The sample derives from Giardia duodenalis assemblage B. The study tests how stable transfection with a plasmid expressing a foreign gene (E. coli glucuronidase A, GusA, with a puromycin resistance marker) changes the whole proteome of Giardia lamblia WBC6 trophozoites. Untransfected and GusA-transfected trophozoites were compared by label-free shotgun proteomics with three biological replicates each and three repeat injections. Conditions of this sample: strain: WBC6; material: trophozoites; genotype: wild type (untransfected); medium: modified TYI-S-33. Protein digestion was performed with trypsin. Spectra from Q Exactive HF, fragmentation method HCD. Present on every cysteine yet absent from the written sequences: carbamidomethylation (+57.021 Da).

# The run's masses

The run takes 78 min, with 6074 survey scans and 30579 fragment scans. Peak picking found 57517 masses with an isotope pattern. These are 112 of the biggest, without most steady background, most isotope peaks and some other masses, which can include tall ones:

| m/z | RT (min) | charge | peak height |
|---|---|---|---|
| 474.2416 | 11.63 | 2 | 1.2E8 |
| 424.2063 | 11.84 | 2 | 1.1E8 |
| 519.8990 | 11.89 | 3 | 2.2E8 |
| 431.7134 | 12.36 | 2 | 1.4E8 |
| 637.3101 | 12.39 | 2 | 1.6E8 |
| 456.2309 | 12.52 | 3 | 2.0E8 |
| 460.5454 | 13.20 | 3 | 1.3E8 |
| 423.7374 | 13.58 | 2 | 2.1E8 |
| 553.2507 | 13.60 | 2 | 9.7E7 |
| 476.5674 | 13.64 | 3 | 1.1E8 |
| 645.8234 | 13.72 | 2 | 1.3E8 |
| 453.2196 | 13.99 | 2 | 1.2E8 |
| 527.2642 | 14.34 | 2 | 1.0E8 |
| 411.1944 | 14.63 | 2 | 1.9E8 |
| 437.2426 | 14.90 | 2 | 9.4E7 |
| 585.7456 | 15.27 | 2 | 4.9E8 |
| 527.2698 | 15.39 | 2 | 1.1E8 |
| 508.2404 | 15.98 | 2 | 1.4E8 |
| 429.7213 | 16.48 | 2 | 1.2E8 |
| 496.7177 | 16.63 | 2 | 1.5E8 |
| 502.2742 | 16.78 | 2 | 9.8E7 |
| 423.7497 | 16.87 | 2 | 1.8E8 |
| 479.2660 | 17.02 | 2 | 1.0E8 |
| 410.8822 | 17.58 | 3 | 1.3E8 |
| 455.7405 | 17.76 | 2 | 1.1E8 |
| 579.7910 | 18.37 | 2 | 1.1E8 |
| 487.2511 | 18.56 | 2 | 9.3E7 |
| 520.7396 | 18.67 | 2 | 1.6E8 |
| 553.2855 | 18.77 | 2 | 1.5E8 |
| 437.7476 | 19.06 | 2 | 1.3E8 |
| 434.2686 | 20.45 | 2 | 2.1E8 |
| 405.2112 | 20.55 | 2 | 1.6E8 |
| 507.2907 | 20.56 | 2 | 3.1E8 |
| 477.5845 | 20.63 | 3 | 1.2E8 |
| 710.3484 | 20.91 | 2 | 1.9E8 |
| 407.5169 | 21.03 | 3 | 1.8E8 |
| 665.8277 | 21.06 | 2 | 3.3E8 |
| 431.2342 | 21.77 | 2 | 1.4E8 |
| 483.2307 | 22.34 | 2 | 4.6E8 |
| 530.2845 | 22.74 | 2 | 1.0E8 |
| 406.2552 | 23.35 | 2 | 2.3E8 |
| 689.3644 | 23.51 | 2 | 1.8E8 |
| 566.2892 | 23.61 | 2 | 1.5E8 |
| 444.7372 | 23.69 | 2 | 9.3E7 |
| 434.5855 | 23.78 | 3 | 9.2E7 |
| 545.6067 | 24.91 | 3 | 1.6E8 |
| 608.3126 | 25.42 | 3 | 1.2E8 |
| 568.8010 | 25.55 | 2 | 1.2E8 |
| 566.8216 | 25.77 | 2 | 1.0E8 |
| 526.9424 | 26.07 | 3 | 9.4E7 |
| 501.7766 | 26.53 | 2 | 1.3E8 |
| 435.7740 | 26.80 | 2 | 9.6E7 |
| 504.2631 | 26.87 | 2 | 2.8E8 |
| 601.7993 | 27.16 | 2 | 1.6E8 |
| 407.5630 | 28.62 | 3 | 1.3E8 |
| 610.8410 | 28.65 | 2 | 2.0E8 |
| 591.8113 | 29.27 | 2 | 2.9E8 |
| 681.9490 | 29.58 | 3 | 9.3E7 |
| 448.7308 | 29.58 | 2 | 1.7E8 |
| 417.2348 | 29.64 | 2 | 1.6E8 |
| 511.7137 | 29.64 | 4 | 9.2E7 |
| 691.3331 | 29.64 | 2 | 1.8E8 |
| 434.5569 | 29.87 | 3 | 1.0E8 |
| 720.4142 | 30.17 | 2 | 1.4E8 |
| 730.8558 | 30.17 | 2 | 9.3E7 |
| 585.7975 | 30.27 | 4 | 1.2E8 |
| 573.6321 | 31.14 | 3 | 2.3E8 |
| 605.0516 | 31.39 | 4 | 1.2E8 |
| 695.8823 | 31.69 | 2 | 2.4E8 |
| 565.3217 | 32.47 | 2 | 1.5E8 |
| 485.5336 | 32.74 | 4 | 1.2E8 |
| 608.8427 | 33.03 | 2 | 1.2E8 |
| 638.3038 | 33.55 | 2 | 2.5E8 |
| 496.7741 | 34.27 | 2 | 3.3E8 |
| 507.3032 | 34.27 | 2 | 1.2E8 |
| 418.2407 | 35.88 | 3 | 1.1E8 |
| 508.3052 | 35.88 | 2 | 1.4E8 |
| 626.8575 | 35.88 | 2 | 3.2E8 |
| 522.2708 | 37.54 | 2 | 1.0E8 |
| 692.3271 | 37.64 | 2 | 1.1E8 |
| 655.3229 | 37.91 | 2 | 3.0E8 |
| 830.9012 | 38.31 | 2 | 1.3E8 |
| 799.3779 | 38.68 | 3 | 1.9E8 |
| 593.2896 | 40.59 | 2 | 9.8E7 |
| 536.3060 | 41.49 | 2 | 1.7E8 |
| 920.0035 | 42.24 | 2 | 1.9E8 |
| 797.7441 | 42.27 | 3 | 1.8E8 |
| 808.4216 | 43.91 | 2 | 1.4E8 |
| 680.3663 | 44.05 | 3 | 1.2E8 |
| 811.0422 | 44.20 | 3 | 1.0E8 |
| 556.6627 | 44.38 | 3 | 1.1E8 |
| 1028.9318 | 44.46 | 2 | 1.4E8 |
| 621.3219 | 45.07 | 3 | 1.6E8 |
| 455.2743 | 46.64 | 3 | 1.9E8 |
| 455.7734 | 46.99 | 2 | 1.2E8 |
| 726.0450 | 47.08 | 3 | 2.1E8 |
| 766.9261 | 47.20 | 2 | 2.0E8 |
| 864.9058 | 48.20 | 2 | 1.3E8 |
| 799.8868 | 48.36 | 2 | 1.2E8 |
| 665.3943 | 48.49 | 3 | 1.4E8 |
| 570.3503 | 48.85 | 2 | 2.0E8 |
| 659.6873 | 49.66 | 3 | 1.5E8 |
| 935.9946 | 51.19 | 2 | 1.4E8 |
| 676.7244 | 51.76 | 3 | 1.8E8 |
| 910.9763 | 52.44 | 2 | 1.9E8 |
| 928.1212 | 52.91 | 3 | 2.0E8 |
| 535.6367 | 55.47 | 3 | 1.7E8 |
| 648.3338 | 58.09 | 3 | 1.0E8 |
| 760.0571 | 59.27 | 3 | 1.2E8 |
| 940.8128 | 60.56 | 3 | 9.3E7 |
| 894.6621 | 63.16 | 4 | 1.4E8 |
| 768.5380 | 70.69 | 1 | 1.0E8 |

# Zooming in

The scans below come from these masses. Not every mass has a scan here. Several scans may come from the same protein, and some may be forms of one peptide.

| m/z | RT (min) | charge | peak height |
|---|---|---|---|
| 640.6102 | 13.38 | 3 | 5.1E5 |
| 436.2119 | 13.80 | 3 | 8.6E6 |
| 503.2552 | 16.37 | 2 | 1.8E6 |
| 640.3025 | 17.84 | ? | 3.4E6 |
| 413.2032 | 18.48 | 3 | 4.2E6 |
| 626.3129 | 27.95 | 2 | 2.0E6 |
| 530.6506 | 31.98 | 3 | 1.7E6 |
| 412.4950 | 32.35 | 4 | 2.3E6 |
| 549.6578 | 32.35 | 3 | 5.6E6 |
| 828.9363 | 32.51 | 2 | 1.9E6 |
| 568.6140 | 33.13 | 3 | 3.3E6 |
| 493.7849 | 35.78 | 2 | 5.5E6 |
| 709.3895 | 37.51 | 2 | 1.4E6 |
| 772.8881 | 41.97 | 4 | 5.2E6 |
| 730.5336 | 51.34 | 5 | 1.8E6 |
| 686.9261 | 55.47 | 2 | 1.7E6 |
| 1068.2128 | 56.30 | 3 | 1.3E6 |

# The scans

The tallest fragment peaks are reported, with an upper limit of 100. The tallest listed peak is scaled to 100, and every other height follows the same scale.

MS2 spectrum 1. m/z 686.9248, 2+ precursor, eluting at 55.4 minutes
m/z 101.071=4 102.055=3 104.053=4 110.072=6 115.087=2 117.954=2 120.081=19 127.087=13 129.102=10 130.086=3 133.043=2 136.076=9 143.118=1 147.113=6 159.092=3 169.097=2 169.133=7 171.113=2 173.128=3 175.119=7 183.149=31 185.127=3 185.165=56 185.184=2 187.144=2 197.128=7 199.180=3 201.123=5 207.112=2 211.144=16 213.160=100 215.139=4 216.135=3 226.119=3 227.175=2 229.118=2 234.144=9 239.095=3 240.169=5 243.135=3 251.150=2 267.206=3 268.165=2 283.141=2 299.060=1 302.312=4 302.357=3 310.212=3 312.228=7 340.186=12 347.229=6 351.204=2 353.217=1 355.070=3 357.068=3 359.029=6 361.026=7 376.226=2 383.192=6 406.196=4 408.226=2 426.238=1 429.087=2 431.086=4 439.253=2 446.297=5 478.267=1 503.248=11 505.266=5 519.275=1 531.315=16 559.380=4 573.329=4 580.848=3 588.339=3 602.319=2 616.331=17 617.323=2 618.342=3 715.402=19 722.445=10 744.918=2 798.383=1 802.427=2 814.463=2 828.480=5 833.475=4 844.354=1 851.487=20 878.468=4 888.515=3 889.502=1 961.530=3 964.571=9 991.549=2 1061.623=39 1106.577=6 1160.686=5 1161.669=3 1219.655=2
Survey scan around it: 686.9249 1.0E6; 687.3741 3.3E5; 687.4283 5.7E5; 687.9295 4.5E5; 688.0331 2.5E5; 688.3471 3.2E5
Ranked matches:
1. LVVPIEYLVISK [0.99]
Peak labels: 102.06 (E immonium), 129.10 (y(1)-H2O), 130.09 (y(1)-NH3), 136.08 (Y immonium), 147.11 (y(1)), 169.13 (int(VP-CO)), 173.13 (int(IS-CO)), 183.15 (int(PI-CO)), 185.17 (a(2)), 197.13 (int(VP)), 201.12 (int(IS)), 211.14 (int(PI)), 213.16 (b(2)), 215.14 (int(IE-CO)), 216.14 (y(2)-H2O), 234.14 (y(2)), 243.14 (int(IE)), 310.21 (int(VPI)), 312.23 (b(3)), 340.19 (int(PIE)), 347.23 (y(3)), 406.20 (int(IEY)), 439.25 (int(VPIE)), 446.30 (y(4)), 503.25 (int(PIEY)), 505.27 (int(EYLV)), 531.32 (y(9)^2+), 559.38 (y(5)), 580.85 (y(10)^2+), 616.33 (int(PIEYL)), 715.40 (int(PIEYLV)), 722.45 (y(6)), 814.46 (b(7)), 833.48 (y(7)-H2O), 851.49 (y(7)), 964.57 (y(8)), 1061.62 (y(9)), 1160.69 (y(10))

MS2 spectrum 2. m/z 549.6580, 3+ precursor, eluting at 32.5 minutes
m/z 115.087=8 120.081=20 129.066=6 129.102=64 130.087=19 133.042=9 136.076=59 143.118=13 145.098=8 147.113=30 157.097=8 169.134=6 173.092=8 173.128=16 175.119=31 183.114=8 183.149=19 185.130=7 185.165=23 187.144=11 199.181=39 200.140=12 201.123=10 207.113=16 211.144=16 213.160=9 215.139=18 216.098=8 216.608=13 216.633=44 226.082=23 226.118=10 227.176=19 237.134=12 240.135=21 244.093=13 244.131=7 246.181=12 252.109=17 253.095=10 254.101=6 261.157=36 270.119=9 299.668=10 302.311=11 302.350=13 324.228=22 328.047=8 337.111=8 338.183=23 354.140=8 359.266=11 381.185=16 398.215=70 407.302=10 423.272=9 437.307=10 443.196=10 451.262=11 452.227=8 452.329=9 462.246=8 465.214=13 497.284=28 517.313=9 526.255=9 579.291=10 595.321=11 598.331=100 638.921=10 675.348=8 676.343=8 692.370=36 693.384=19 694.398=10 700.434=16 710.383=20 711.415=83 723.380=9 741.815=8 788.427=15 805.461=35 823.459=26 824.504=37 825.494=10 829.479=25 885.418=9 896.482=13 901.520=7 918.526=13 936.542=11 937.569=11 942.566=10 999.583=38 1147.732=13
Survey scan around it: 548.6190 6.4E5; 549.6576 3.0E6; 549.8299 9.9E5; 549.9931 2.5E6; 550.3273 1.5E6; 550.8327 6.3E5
Ranked matches:
1. ENQKPLLLLTVHNK [0.99]
Peak labels: 129.10 (y(1)-H2O), 130.09 (y(1)-NH3), 147.11 (y(1)), 216.10 (a(2)), 226.08 (b(2)-H2O), 244.09 (b(2)), 244.13 (y(2)-NH3), 261.16 (y(2)), 299.67 (y(5)^2+), 324.23 (int(PLL)), 338.18 (int(TVH)), 354.14 (b(3)-H2O), 381.19 (y(3)-NH3), 398.22 (y(3)), 452.23 (int(TVHN)), 497.28 (y(4)), 579.29 (b(5)-H2O), 598.33 (y(5)), 692.37 (b(6)-H2O), 694.40 (y(6)-NH3), 710.38 (b(6)), 711.42 (y(6)), 805.46 (b(7)-H2O), 823.46 (b(7)), 824.50 (y(7)), 936.54 (b(8)), 937.57 (y(8)), 1147.73 (y(10))

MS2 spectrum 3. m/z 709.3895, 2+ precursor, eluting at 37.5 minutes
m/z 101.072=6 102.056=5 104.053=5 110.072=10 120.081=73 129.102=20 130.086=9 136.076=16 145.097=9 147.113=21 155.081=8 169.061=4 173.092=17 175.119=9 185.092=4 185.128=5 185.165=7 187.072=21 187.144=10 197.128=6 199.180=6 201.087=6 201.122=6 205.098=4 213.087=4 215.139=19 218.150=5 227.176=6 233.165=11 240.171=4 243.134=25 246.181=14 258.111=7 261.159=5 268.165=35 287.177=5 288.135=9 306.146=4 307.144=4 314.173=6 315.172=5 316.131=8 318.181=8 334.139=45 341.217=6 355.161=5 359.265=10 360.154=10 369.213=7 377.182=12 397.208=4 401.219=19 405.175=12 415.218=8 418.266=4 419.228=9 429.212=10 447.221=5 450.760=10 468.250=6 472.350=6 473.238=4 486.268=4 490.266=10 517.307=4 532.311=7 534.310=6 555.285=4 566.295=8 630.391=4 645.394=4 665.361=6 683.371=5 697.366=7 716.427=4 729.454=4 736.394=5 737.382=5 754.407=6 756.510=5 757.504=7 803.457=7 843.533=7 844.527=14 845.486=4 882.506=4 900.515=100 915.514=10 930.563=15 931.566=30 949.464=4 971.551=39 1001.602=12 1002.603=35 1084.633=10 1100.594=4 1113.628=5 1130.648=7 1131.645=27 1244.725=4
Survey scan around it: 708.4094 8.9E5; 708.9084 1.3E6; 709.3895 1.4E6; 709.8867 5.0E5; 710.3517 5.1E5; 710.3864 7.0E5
Ranked matches:
1. EGFIAPSAINTVAK [0.99]
Peak labels: 102.06 (a(1)), 120.08 (F immonium), 129.10 (y(1)-H2O), 130.09 (y(1)-NH3), 147.11 (y(1)), 169.06 (b(2)-H2O), 187.07 (b(2)), 201.12 (y(2)-NH3), 218.15 (y(2)), 306.15 (a(3)), 316.13 (b(3)-H2O), 318.18 (int(GFI)), 334.14 (b(3)), 369.21 (int(IAPS)), 418.27 (y(4)), 419.23 (a(4)), 429.21 (b(4)-H2O), 447.22 (b(4)), 450.76 (y(9)^2+), 532.31 (y(5)), 534.31 (y(11)-NH3^2+), 645.39 (y(6)), 716.43 (y(7)), 803.46 (y(8)), 882.51 (y(9)-H2O), 900.52 (y(9)), 971.55 (y(10)), 1084.63 (y(11))
Likely interfering peptide: ATIEASSGNLLIVK, 2+, precursor 708.41. Ions: 173.09 (b(2)), 246.18 (y(2)), 359.27 (y(3)), 415.22 (b(4)), 472.35 (y(4)), 843.53 (y(8)), 930.56 (y(9)), 1001.60 (y(10)), 1130.65 (y(11))

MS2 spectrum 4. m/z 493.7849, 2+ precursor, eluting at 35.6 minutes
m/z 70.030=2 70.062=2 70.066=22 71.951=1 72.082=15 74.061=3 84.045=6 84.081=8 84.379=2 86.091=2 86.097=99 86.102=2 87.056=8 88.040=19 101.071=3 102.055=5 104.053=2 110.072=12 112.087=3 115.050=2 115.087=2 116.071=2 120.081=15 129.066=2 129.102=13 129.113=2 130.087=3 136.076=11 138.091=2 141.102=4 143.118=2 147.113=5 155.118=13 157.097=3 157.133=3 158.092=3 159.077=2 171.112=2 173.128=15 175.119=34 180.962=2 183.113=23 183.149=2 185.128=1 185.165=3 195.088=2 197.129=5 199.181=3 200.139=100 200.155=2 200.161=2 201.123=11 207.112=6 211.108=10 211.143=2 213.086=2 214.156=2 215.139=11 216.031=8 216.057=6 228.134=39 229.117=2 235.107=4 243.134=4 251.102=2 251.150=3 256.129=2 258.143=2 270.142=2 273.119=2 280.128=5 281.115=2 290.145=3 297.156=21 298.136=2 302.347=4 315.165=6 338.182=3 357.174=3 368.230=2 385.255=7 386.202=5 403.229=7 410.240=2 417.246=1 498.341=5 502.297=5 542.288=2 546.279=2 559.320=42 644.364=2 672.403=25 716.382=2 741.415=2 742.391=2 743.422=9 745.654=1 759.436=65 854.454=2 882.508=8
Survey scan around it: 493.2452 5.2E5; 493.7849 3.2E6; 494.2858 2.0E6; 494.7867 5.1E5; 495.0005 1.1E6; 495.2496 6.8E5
Ranked matches:
1. NLSIGVLDR [0.99]
Peak labels: 72.08 (V immonium), 86.10 (L/I immonium), 87.06 (a(1)), 88.04 (D immonium), 112.09 (R-NH3 immonium), 129.10 (int(GV-CO)), 129.11 (R immonium), 143.12 (int(IG-CO)), 157.10 (int(GV)), 158.09 (y(1)-NH3), 171.11 (int(IG)), 173.13 (int(LS-CO)), 175.12 (y(1)), 183.11 (int(LS-H2O)), 200.14 (a(2)), 201.12 (int(LS)), 211.11 (b(2)-NH3), 228.13 (b(2)), 229.12 (int(LD)), 258.14 (int(SIG)), 273.12 (y(2)-NH3), 290.15 (y(2)), 297.16 (b(3)-H2O), 298.14 (b(3)-NH3), 315.17 (b(3)), 386.20 (y(3)-NH3), 403.23 (y(3)), 410.24 (b(4)-H2O), 502.30 (y(4)), 542.29 (y(5)-NH3), 559.32 (y(5)), 672.40 (y(6)), 759.44 (y(7))

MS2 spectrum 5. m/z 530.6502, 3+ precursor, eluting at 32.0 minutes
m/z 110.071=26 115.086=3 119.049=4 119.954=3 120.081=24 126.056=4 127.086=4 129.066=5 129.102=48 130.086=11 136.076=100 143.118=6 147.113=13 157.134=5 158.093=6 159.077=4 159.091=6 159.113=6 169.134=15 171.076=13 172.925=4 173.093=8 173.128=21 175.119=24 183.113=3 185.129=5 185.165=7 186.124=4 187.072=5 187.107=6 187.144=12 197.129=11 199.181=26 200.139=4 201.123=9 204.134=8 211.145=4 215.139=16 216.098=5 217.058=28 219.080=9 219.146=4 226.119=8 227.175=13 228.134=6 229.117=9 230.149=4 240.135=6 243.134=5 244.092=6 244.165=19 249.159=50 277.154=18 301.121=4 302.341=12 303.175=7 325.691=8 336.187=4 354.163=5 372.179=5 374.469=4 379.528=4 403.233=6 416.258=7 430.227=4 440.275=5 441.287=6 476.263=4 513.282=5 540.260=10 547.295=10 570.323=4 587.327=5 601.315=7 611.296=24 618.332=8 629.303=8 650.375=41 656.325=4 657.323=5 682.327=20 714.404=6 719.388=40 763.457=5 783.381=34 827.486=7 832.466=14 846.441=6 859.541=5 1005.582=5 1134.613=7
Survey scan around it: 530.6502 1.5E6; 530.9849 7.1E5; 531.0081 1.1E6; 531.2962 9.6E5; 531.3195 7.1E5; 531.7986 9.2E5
Ranked matches:
1. ILTKEEILPHIQR [0.99]
Peak labels: 110.07 (H immonium), 158.09 (y(1)-NH3), 175.12 (y(1)), 199.18 (a(2)), 227.18 (b(2)), 303.18 (y(2)), 325.69 (y(5)^2+), 416.26 (y(3)), 650.38 (y(5)), 714.40 (b(6)), 763.46 (y(6)), 827.49 (b(7)), 1005.58 (y(8))

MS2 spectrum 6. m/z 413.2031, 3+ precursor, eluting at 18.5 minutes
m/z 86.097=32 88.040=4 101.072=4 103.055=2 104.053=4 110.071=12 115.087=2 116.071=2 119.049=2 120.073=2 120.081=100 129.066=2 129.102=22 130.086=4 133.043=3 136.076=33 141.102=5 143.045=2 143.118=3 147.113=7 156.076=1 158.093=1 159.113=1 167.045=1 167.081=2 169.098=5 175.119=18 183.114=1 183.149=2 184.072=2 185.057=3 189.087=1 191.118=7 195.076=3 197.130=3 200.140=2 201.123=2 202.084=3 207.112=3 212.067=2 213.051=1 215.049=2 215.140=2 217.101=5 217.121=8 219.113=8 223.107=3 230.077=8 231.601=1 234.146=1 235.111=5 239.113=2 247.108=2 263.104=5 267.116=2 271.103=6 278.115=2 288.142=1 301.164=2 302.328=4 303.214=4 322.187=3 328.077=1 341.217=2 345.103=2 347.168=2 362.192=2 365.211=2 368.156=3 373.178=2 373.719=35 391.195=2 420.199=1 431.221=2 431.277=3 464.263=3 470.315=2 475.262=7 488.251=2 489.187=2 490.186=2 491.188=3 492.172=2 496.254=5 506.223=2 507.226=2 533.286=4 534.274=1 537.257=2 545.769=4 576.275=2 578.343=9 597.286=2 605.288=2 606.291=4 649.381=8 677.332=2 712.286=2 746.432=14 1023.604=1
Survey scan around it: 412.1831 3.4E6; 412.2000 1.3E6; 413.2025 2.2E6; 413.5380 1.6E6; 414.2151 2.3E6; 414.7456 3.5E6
Ranked matches:
1. FDNDPAFQKR [0.99]
Peak labels: 88.04 (D immonium), 101.07 (Q immonium), 120.08 (F immonium), 158.09 (y(1)-NH3), 175.12 (y(1)), 235.11 (a(2)), 263.10 (b(2)), 303.21 (y(2)), 345.10 (int(DND)), 365.21 (y(6)-NH3^2+), 373.72 (y(6)^2+), 431.28 (y(3)), 488.25 (y(8)^2+), 492.17 (b(4)), 537.26 (y(9)-NH3^2+), 545.77 (y(9)^2+), 578.34 (y(4)), 649.38 (y(5)), 746.43 (y(6))

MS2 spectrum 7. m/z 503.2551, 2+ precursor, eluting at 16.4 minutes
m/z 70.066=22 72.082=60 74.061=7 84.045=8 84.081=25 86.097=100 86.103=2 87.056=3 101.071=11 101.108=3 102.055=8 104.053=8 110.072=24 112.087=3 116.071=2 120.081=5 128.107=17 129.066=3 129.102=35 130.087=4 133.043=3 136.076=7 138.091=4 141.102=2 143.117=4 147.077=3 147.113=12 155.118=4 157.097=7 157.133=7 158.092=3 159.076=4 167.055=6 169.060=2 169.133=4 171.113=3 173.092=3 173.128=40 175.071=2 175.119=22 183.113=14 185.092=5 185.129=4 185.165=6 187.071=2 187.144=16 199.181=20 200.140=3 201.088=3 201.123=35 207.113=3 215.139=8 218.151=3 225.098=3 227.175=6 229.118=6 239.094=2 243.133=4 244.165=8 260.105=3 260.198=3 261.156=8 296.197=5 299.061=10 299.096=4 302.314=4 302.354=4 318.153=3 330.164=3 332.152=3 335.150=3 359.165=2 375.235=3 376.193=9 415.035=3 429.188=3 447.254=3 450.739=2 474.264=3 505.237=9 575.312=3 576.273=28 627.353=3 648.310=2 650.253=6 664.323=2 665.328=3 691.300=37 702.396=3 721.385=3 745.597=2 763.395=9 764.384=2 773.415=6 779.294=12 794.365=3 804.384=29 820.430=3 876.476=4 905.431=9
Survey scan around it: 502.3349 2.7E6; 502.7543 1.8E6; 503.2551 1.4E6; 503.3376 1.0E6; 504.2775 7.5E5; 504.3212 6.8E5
Ranked matches:
1. VTLDAENSR picked at isotope +1 [0.99]
Peak labels: 72.08 (V immonium), 74.06 (T immonium), 84.05 (E-H2O immonium), 86.10 (L/I immonium), 87.06 (N immonium), 102.06 (E immonium), 112.09 (R-NH3 immonium), 158.09 (y(1)-NH3), 159.08 (int(DA-CO)), 173.09 (int(AE-CO)), 173.13 (a(2)), 175.12 (y(1)), 183.11 (b(2)-H2O), 187.07 (int(DA)), 187.14 (int(TL-CO)), 201.09 (int(AE)), 201.12 (b(2)), 215.14 (int(TL)), 229.12 (int(LD)), 296.20 (b(3)-H2O), 330.16 (int(TLD)), 359.17 (y(3)-NH3), 376.19 (y(3)), 505.24 (y(4)), 576.27 (y(5)), 691.30 (y(6)), 804.38 (y(7)), 905.43 (y(8))

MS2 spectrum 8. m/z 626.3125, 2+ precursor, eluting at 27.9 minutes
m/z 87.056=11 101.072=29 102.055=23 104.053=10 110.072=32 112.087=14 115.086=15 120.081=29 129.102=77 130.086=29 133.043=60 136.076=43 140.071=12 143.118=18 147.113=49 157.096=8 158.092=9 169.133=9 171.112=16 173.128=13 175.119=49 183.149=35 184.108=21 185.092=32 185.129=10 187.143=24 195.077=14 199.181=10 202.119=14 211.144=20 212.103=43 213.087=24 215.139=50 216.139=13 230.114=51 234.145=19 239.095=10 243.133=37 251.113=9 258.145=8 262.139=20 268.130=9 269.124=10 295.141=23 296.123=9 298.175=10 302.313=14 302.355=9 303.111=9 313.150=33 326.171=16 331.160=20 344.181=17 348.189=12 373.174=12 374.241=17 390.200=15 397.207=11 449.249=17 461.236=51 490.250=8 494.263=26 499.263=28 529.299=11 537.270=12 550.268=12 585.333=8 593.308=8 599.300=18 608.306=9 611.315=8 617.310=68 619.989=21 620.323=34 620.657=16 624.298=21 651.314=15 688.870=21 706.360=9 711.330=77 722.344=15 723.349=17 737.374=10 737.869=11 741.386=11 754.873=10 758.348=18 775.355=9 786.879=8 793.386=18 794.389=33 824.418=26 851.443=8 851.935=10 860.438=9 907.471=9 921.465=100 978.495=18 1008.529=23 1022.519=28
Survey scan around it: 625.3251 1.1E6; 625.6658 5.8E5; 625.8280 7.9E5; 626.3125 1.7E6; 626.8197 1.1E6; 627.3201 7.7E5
Ranked matches:
1. QTTPLSSFQDK [0.99]
Peak labels: 101.07 (a(1)), 120.08 (F immonium), 129.10 (y(1)-H2O), 130.09 (y(1)-NH3), 147.11 (y(1)), 202.12 (a(2)), 212.10 (b(2)-H2O), 213.09 (b(2)-NH3), 230.11 (b(2)), 262.14 (y(2)), 298.18 (int(PLS)), 313.15 (b(3)-H2O), 331.16 (b(3)), 373.17 (y(3)-NH3), 390.20 (y(3)), 461.24 (y(8)^2+), 537.27 (y(4)), 617.31 (prec-H2O^2+), 624.30 (y(5)), 711.33 (y(6)), 824.42 (y(7)), 921.47 (y(8)), 1022.52 (y(9))
Likely interfering peptide: LETLAATAMNSK, 2+, precursor 625.33. Ions: 234.15 (y(2)), 243.13 (b(2)), 344.18 (b(3)), 348.19 (y(3)), 550.27 (y(5)), 651.31 (y(6)), 793.39 (y(8))

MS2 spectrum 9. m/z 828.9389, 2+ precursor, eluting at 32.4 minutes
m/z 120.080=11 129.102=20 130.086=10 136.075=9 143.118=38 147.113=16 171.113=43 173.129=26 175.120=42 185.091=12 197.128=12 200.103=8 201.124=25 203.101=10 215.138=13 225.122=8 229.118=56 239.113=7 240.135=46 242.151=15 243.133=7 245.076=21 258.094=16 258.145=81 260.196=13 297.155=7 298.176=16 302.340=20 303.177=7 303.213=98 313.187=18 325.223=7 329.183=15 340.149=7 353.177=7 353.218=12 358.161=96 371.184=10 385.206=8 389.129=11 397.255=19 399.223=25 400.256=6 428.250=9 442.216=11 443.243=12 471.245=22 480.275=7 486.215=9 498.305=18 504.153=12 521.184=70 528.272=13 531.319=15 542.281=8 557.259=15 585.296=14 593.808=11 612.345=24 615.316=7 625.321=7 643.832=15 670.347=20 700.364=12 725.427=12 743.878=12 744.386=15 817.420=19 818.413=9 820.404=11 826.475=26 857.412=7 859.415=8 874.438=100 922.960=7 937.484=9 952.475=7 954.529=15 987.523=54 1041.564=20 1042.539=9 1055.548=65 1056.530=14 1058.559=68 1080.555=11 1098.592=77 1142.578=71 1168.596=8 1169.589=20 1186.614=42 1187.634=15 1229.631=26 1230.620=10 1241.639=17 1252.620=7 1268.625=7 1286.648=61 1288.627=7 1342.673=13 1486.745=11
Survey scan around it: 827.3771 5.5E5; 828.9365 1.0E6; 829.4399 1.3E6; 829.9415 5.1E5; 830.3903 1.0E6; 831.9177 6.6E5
Ranked matches:
1. AVSLGMGSQTINTHLK [0.99]
Peak labels: 129.10 (y(1)-H2O), 130.09 (y(1)-NH3), 143.12 (a(2)), 147.11 (y(1)), 171.11 (b(2)), 240.14 (b(3)-H2O), 258.15 (b(3)), 260.20 (y(2)), 329.18 (int(TIN)), 353.22 (b(4)-H2O), 397.26 (y(3)), 400.26 (a(5)), 428.25 (b(5)), 498.31 (y(4)), 612.35 (y(5)), 615.32 (y(11)^2+), 643.83 (y(12)^2+), 700.36 (y(13)^2+), 725.43 (y(6)), 743.88 (y(14)^2+), 744.39 (y(14)^2+ 13C), 826.48 (y(7)), 954.53 (y(8)), 1041.56 (y(9)), 1098.59 (y(10)), 1229.63 (y(11)), 1268.63 (y(12)-H2O), 1286.65 (y(12)), 1486.75 (y(14))

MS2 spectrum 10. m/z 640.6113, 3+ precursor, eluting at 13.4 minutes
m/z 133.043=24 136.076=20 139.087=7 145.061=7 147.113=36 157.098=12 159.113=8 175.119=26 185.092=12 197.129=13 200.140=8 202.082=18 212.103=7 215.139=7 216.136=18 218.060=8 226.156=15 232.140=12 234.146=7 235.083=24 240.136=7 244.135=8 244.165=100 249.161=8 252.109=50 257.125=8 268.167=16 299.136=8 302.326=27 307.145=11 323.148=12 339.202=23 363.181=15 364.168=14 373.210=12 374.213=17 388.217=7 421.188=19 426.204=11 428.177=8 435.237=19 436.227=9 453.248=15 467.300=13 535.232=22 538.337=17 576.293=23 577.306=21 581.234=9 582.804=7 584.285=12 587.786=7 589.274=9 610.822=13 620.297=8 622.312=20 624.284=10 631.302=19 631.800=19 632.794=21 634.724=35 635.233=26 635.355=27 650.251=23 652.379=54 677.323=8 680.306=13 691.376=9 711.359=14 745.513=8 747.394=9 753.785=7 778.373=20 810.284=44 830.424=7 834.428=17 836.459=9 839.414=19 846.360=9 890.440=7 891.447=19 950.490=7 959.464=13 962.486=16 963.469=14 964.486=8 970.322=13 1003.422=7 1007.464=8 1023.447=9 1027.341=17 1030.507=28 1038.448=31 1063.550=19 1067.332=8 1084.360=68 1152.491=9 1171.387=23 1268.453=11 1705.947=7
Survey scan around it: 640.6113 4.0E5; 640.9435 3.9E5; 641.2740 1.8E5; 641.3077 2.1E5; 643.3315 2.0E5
Ranked matches:
1. KAPVAANPSGGCCDNGGCK [0.99]
Peak labels: 133.04 (C(cam) immonium), 147.11 (y(1)), 200.14 (b(2)), 202.08 (int(SGG)), 257.13 (int(AAN)), 268.17 (int(APV)), 299.14 (int(NPS)), 307.15 (y(2)), 339.20 (int(APVA)), 364.17 (y(3)), 421.19 (y(4)), 453.25 (int(PVAAN)), 467.30 (b(5)), 535.23 (y(5)), 538.34 (b(6)), 634.72 (y(12)^2+), 635.36 (b(7)-NH3), 650.25 (y(6)), 652.38 (b(7)), 753.79 (y(15)-H2O^2+), 810.28 (y(7)), 836.46 (b(9)), 950.49 (b(11)), 970.32 (y(8)), 1027.34 (y(9)), 1067.33 (y(10)-NH3), 1084.36 (y(10)), 1171.39 (y(11)), 1268.45 (y(12))

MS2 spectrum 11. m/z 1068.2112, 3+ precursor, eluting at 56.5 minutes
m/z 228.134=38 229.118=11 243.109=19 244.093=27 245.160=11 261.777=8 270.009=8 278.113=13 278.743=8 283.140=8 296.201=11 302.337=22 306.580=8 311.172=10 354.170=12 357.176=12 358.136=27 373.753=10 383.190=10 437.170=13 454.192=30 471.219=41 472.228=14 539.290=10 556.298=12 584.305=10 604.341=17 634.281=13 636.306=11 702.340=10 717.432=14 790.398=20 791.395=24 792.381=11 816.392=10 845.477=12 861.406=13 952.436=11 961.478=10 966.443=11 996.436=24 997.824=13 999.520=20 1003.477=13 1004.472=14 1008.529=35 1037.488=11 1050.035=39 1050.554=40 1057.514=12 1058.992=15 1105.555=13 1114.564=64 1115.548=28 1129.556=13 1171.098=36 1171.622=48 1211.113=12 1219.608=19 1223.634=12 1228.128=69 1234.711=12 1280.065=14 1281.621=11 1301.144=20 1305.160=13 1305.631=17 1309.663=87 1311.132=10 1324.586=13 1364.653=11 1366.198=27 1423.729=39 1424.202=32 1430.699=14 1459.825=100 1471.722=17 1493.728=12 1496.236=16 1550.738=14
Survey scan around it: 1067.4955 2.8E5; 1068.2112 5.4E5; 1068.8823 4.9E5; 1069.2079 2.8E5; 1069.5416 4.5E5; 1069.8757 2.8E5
Ranked matches:
1. LNQDLYNIETSAENHPGALLYQISTQLR picked at isotope +1 [0.99]
Peak labels: 228.13 (b(2)), 229.12 (int(DL)), 243.11 (int(NQ)), 244.09 (int(QD)), 278.11 (int(YN)), 357.18 (int(QDL)), 358.14 (int(NQD)), 454.19 (b(4)-NH3), 471.22 (b(4)), 584.31 (b(5)), 604.34 (y(5)), 717.43 (y(6)), 845.48 (y(7)), 861.41 (b(7)), 999.52 (y(18)^2+), 1008.53 (y(8)), 1050.04 (y(19)^2+), 1105.56 (y(20)-H2O^2+), 1114.56 (y(20)^2+), 1171.10 (y(21)^2+), 1219.61 (y(22)-NH3^2+), 1228.13 (y(22)^2+), 1234.71 (y(10)), 1301.14 (y(23)-NH3^2+), 1309.66 (y(23)^2+), 1366.20 (y(24)^2+), 1423.73 (y(25)^2+), 1459.83 (y(13))

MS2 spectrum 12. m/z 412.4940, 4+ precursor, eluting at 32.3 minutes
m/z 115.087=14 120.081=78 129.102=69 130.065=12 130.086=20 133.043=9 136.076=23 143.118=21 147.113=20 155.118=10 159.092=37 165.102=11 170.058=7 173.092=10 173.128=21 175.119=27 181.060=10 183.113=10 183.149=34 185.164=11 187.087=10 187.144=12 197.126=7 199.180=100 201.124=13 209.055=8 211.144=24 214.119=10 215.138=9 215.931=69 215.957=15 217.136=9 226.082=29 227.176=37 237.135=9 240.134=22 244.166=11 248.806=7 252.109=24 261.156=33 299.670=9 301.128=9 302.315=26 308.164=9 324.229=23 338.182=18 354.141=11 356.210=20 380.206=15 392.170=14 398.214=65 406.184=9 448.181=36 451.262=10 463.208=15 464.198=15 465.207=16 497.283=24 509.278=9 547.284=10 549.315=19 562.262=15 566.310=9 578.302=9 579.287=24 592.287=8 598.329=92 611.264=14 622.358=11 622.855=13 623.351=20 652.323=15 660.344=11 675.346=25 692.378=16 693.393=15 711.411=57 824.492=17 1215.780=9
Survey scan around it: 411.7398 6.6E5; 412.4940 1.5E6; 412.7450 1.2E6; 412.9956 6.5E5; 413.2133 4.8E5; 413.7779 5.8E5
The same neutral mass as scan 2, in a different charge state and at about the same time. Shared peaks include scan 2's y(1), y(2), y(3), y(4), y(5), y(5)^2+, y(6) and y(7).
Ranked matches:
1. ENQKPLLLLTVHNK [0.99]
Peak labels: 129.10 (y(1)-H2O), 130.09 (y(1)-NH3), 147.11 (y(1)), 226.08 (b(2)-H2O), 261.16 (y(2)), 299.67 (y(5)^2+), 324.23 (int(PLL)), 338.18 (int(TVH)), 354.14 (b(3)-H2O), 356.21 (y(6)^2+), 380.21 (y(3)-H2O), 398.21 (y(3)), 451.26 (int(LTVH)), 497.28 (y(4)), 579.29 (b(5)-H2O), 598.33 (y(5)), 692.38 (b(6)-H2O), 711.41 (y(6)), 824.49 (y(7))

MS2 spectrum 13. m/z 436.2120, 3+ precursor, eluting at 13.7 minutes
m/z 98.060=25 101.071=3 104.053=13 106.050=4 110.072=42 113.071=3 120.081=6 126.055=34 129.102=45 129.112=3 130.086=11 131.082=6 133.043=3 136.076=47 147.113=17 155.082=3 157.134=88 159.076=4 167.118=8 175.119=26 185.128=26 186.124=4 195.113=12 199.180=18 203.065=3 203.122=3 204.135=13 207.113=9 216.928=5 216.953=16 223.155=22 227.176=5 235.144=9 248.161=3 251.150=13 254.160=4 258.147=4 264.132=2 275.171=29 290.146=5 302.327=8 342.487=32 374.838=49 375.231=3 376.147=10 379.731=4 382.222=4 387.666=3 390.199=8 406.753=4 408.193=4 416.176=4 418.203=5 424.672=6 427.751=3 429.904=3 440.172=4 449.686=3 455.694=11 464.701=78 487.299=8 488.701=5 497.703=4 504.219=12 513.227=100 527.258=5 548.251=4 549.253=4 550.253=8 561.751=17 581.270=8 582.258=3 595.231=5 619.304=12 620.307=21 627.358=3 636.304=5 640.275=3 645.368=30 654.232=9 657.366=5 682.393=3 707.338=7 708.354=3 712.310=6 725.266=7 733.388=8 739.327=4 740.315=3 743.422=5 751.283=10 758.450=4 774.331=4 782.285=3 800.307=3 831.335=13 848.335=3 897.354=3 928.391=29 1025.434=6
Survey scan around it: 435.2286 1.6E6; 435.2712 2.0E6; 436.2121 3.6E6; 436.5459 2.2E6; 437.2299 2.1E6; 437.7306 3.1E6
Ranked matches:
1. ALPPPGSCHDAGK [0.99]
Peak labels: 110.07 (H immonium), 129.10 (y(1)-H2O), 130.09 (y(1)-NH3), 133.04 (C(cam) immonium), 147.11 (y(1)), 155.08 (int(PG)), 157.13 (a(2)), 167.12 (b(2)-H2O), 185.13 (b(2)), 186.12 (y(2)-H2O), 195.11 (int(PP)), 204.14 (y(2)), 258.15 (y(3)-NH3), 264.13 (y(5)^2+), 275.17 (y(3)), 342.49 (y(10)^3+), 374.84 (y(11)^3+), 387.67 (y(7)^2+), 390.20 (y(4)), 416.18 (y(8)^2+), 455.69 (y(9)-H2O^2+), 464.70 (y(9)^2+), 504.22 (y(10)-H2O^2+), 513.23 (y(10)^2+), 527.26 (y(5)), 561.75 (y(11)^2+), 654.23 (int(PGSCHD)), 774.33 (y(7)), 831.34 (y(8)), 928.39 (y(9)), 1025.43 (y(10))

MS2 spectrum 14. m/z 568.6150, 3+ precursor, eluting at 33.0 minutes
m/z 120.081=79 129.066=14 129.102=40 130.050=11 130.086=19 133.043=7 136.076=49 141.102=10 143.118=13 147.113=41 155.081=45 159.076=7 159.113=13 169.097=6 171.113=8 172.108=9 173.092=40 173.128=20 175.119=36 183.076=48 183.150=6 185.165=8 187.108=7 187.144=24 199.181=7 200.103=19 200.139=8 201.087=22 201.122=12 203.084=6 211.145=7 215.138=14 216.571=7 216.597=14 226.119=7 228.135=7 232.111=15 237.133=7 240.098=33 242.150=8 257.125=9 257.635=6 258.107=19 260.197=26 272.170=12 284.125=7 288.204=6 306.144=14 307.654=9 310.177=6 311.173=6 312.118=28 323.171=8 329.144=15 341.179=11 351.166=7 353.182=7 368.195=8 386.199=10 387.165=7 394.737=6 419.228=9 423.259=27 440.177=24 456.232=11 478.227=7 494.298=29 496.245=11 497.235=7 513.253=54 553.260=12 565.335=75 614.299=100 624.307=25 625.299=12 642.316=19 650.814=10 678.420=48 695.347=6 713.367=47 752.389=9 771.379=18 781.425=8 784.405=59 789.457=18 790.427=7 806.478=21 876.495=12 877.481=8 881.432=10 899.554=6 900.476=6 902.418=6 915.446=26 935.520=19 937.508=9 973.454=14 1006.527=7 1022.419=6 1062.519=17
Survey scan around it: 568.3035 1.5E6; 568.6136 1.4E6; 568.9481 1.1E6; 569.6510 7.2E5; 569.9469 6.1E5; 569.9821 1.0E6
Ranked matches:
1. QASVQQFMAVTGSGHR [0.99]
Peak labels: 120.08 (F immonium), 172.11 (a(2)), 175.12 (y(1)), 183.08 (b(2)-NH3), 200.10 (b(2)), 307.65 (y(6)^2+), 368.20 (b(4)-H2O), 386.20 (b(4)), 456.23 (y(4)), 497.24 (b(5)-NH3), 513.25 (y(5)), 614.30 (y(6)), 624.31 (b(6)-H2O), 625.30 (b(6)-NH3), 642.32 (b(6)), 650.81 (y(12)-H2O^2+), 713.37 (y(7)), 771.38 (b(7)-H2O), 784.41 (y(8)), 902.42 (b(8)-H2O), 915.45 (y(9)), 973.45 (b(9)-H2O), 1062.52 (y(10))

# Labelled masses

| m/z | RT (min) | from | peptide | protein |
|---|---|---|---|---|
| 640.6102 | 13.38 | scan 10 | KAPVAANPSGGCCDNGGCK | - |
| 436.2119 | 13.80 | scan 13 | ALPPPGSCHDAGK | - |
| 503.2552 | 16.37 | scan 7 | VTLDAENSR picked at isotope +1 | - |
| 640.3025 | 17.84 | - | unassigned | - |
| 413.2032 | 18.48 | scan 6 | FDNDPAFQKR | - |
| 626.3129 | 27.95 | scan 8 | QTTPLSSFQDK | 20S proteasome alpha subunit 6/pre5 (A0A132NS54) |
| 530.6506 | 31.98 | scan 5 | ILTKEEILPHIQR | 20S proteasome alpha subunit 6/pre5 (A0A132NS54) |
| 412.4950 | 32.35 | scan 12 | ENQKPLLLLTVHNK | - |
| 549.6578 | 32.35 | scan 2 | ENQKPLLLLTVHNK | - |
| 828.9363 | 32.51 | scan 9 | AVSLGMGSQTINTHLK | 20S proteasome alpha subunit 6/pre5 (A0A132NS54) |
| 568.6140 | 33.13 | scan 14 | QASVQQFMAVTGSGHR | - |
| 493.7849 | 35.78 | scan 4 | NLSIGVLDR | 20S proteasome alpha subunit 6/pre5 (A0A132NS54) |
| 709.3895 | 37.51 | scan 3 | EGFIAPSAINTVAK | - |
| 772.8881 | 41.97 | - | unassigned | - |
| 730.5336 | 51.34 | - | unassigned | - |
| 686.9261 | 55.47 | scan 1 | LVVPIEYLVISK | - |
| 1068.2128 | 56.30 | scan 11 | LNQDLYNIETSAENHPGALLYQISTQLR picked at isotope +1 | - |

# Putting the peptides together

- Scans 4, 5, 8 and 9: 4 peptides of 20S proteasome alpha subunit 6/pre5 (QR46_3082, A0A132NS54). These scans cover residues 49-59, 159-174, 209-217 and 225-237 of its 255 residues.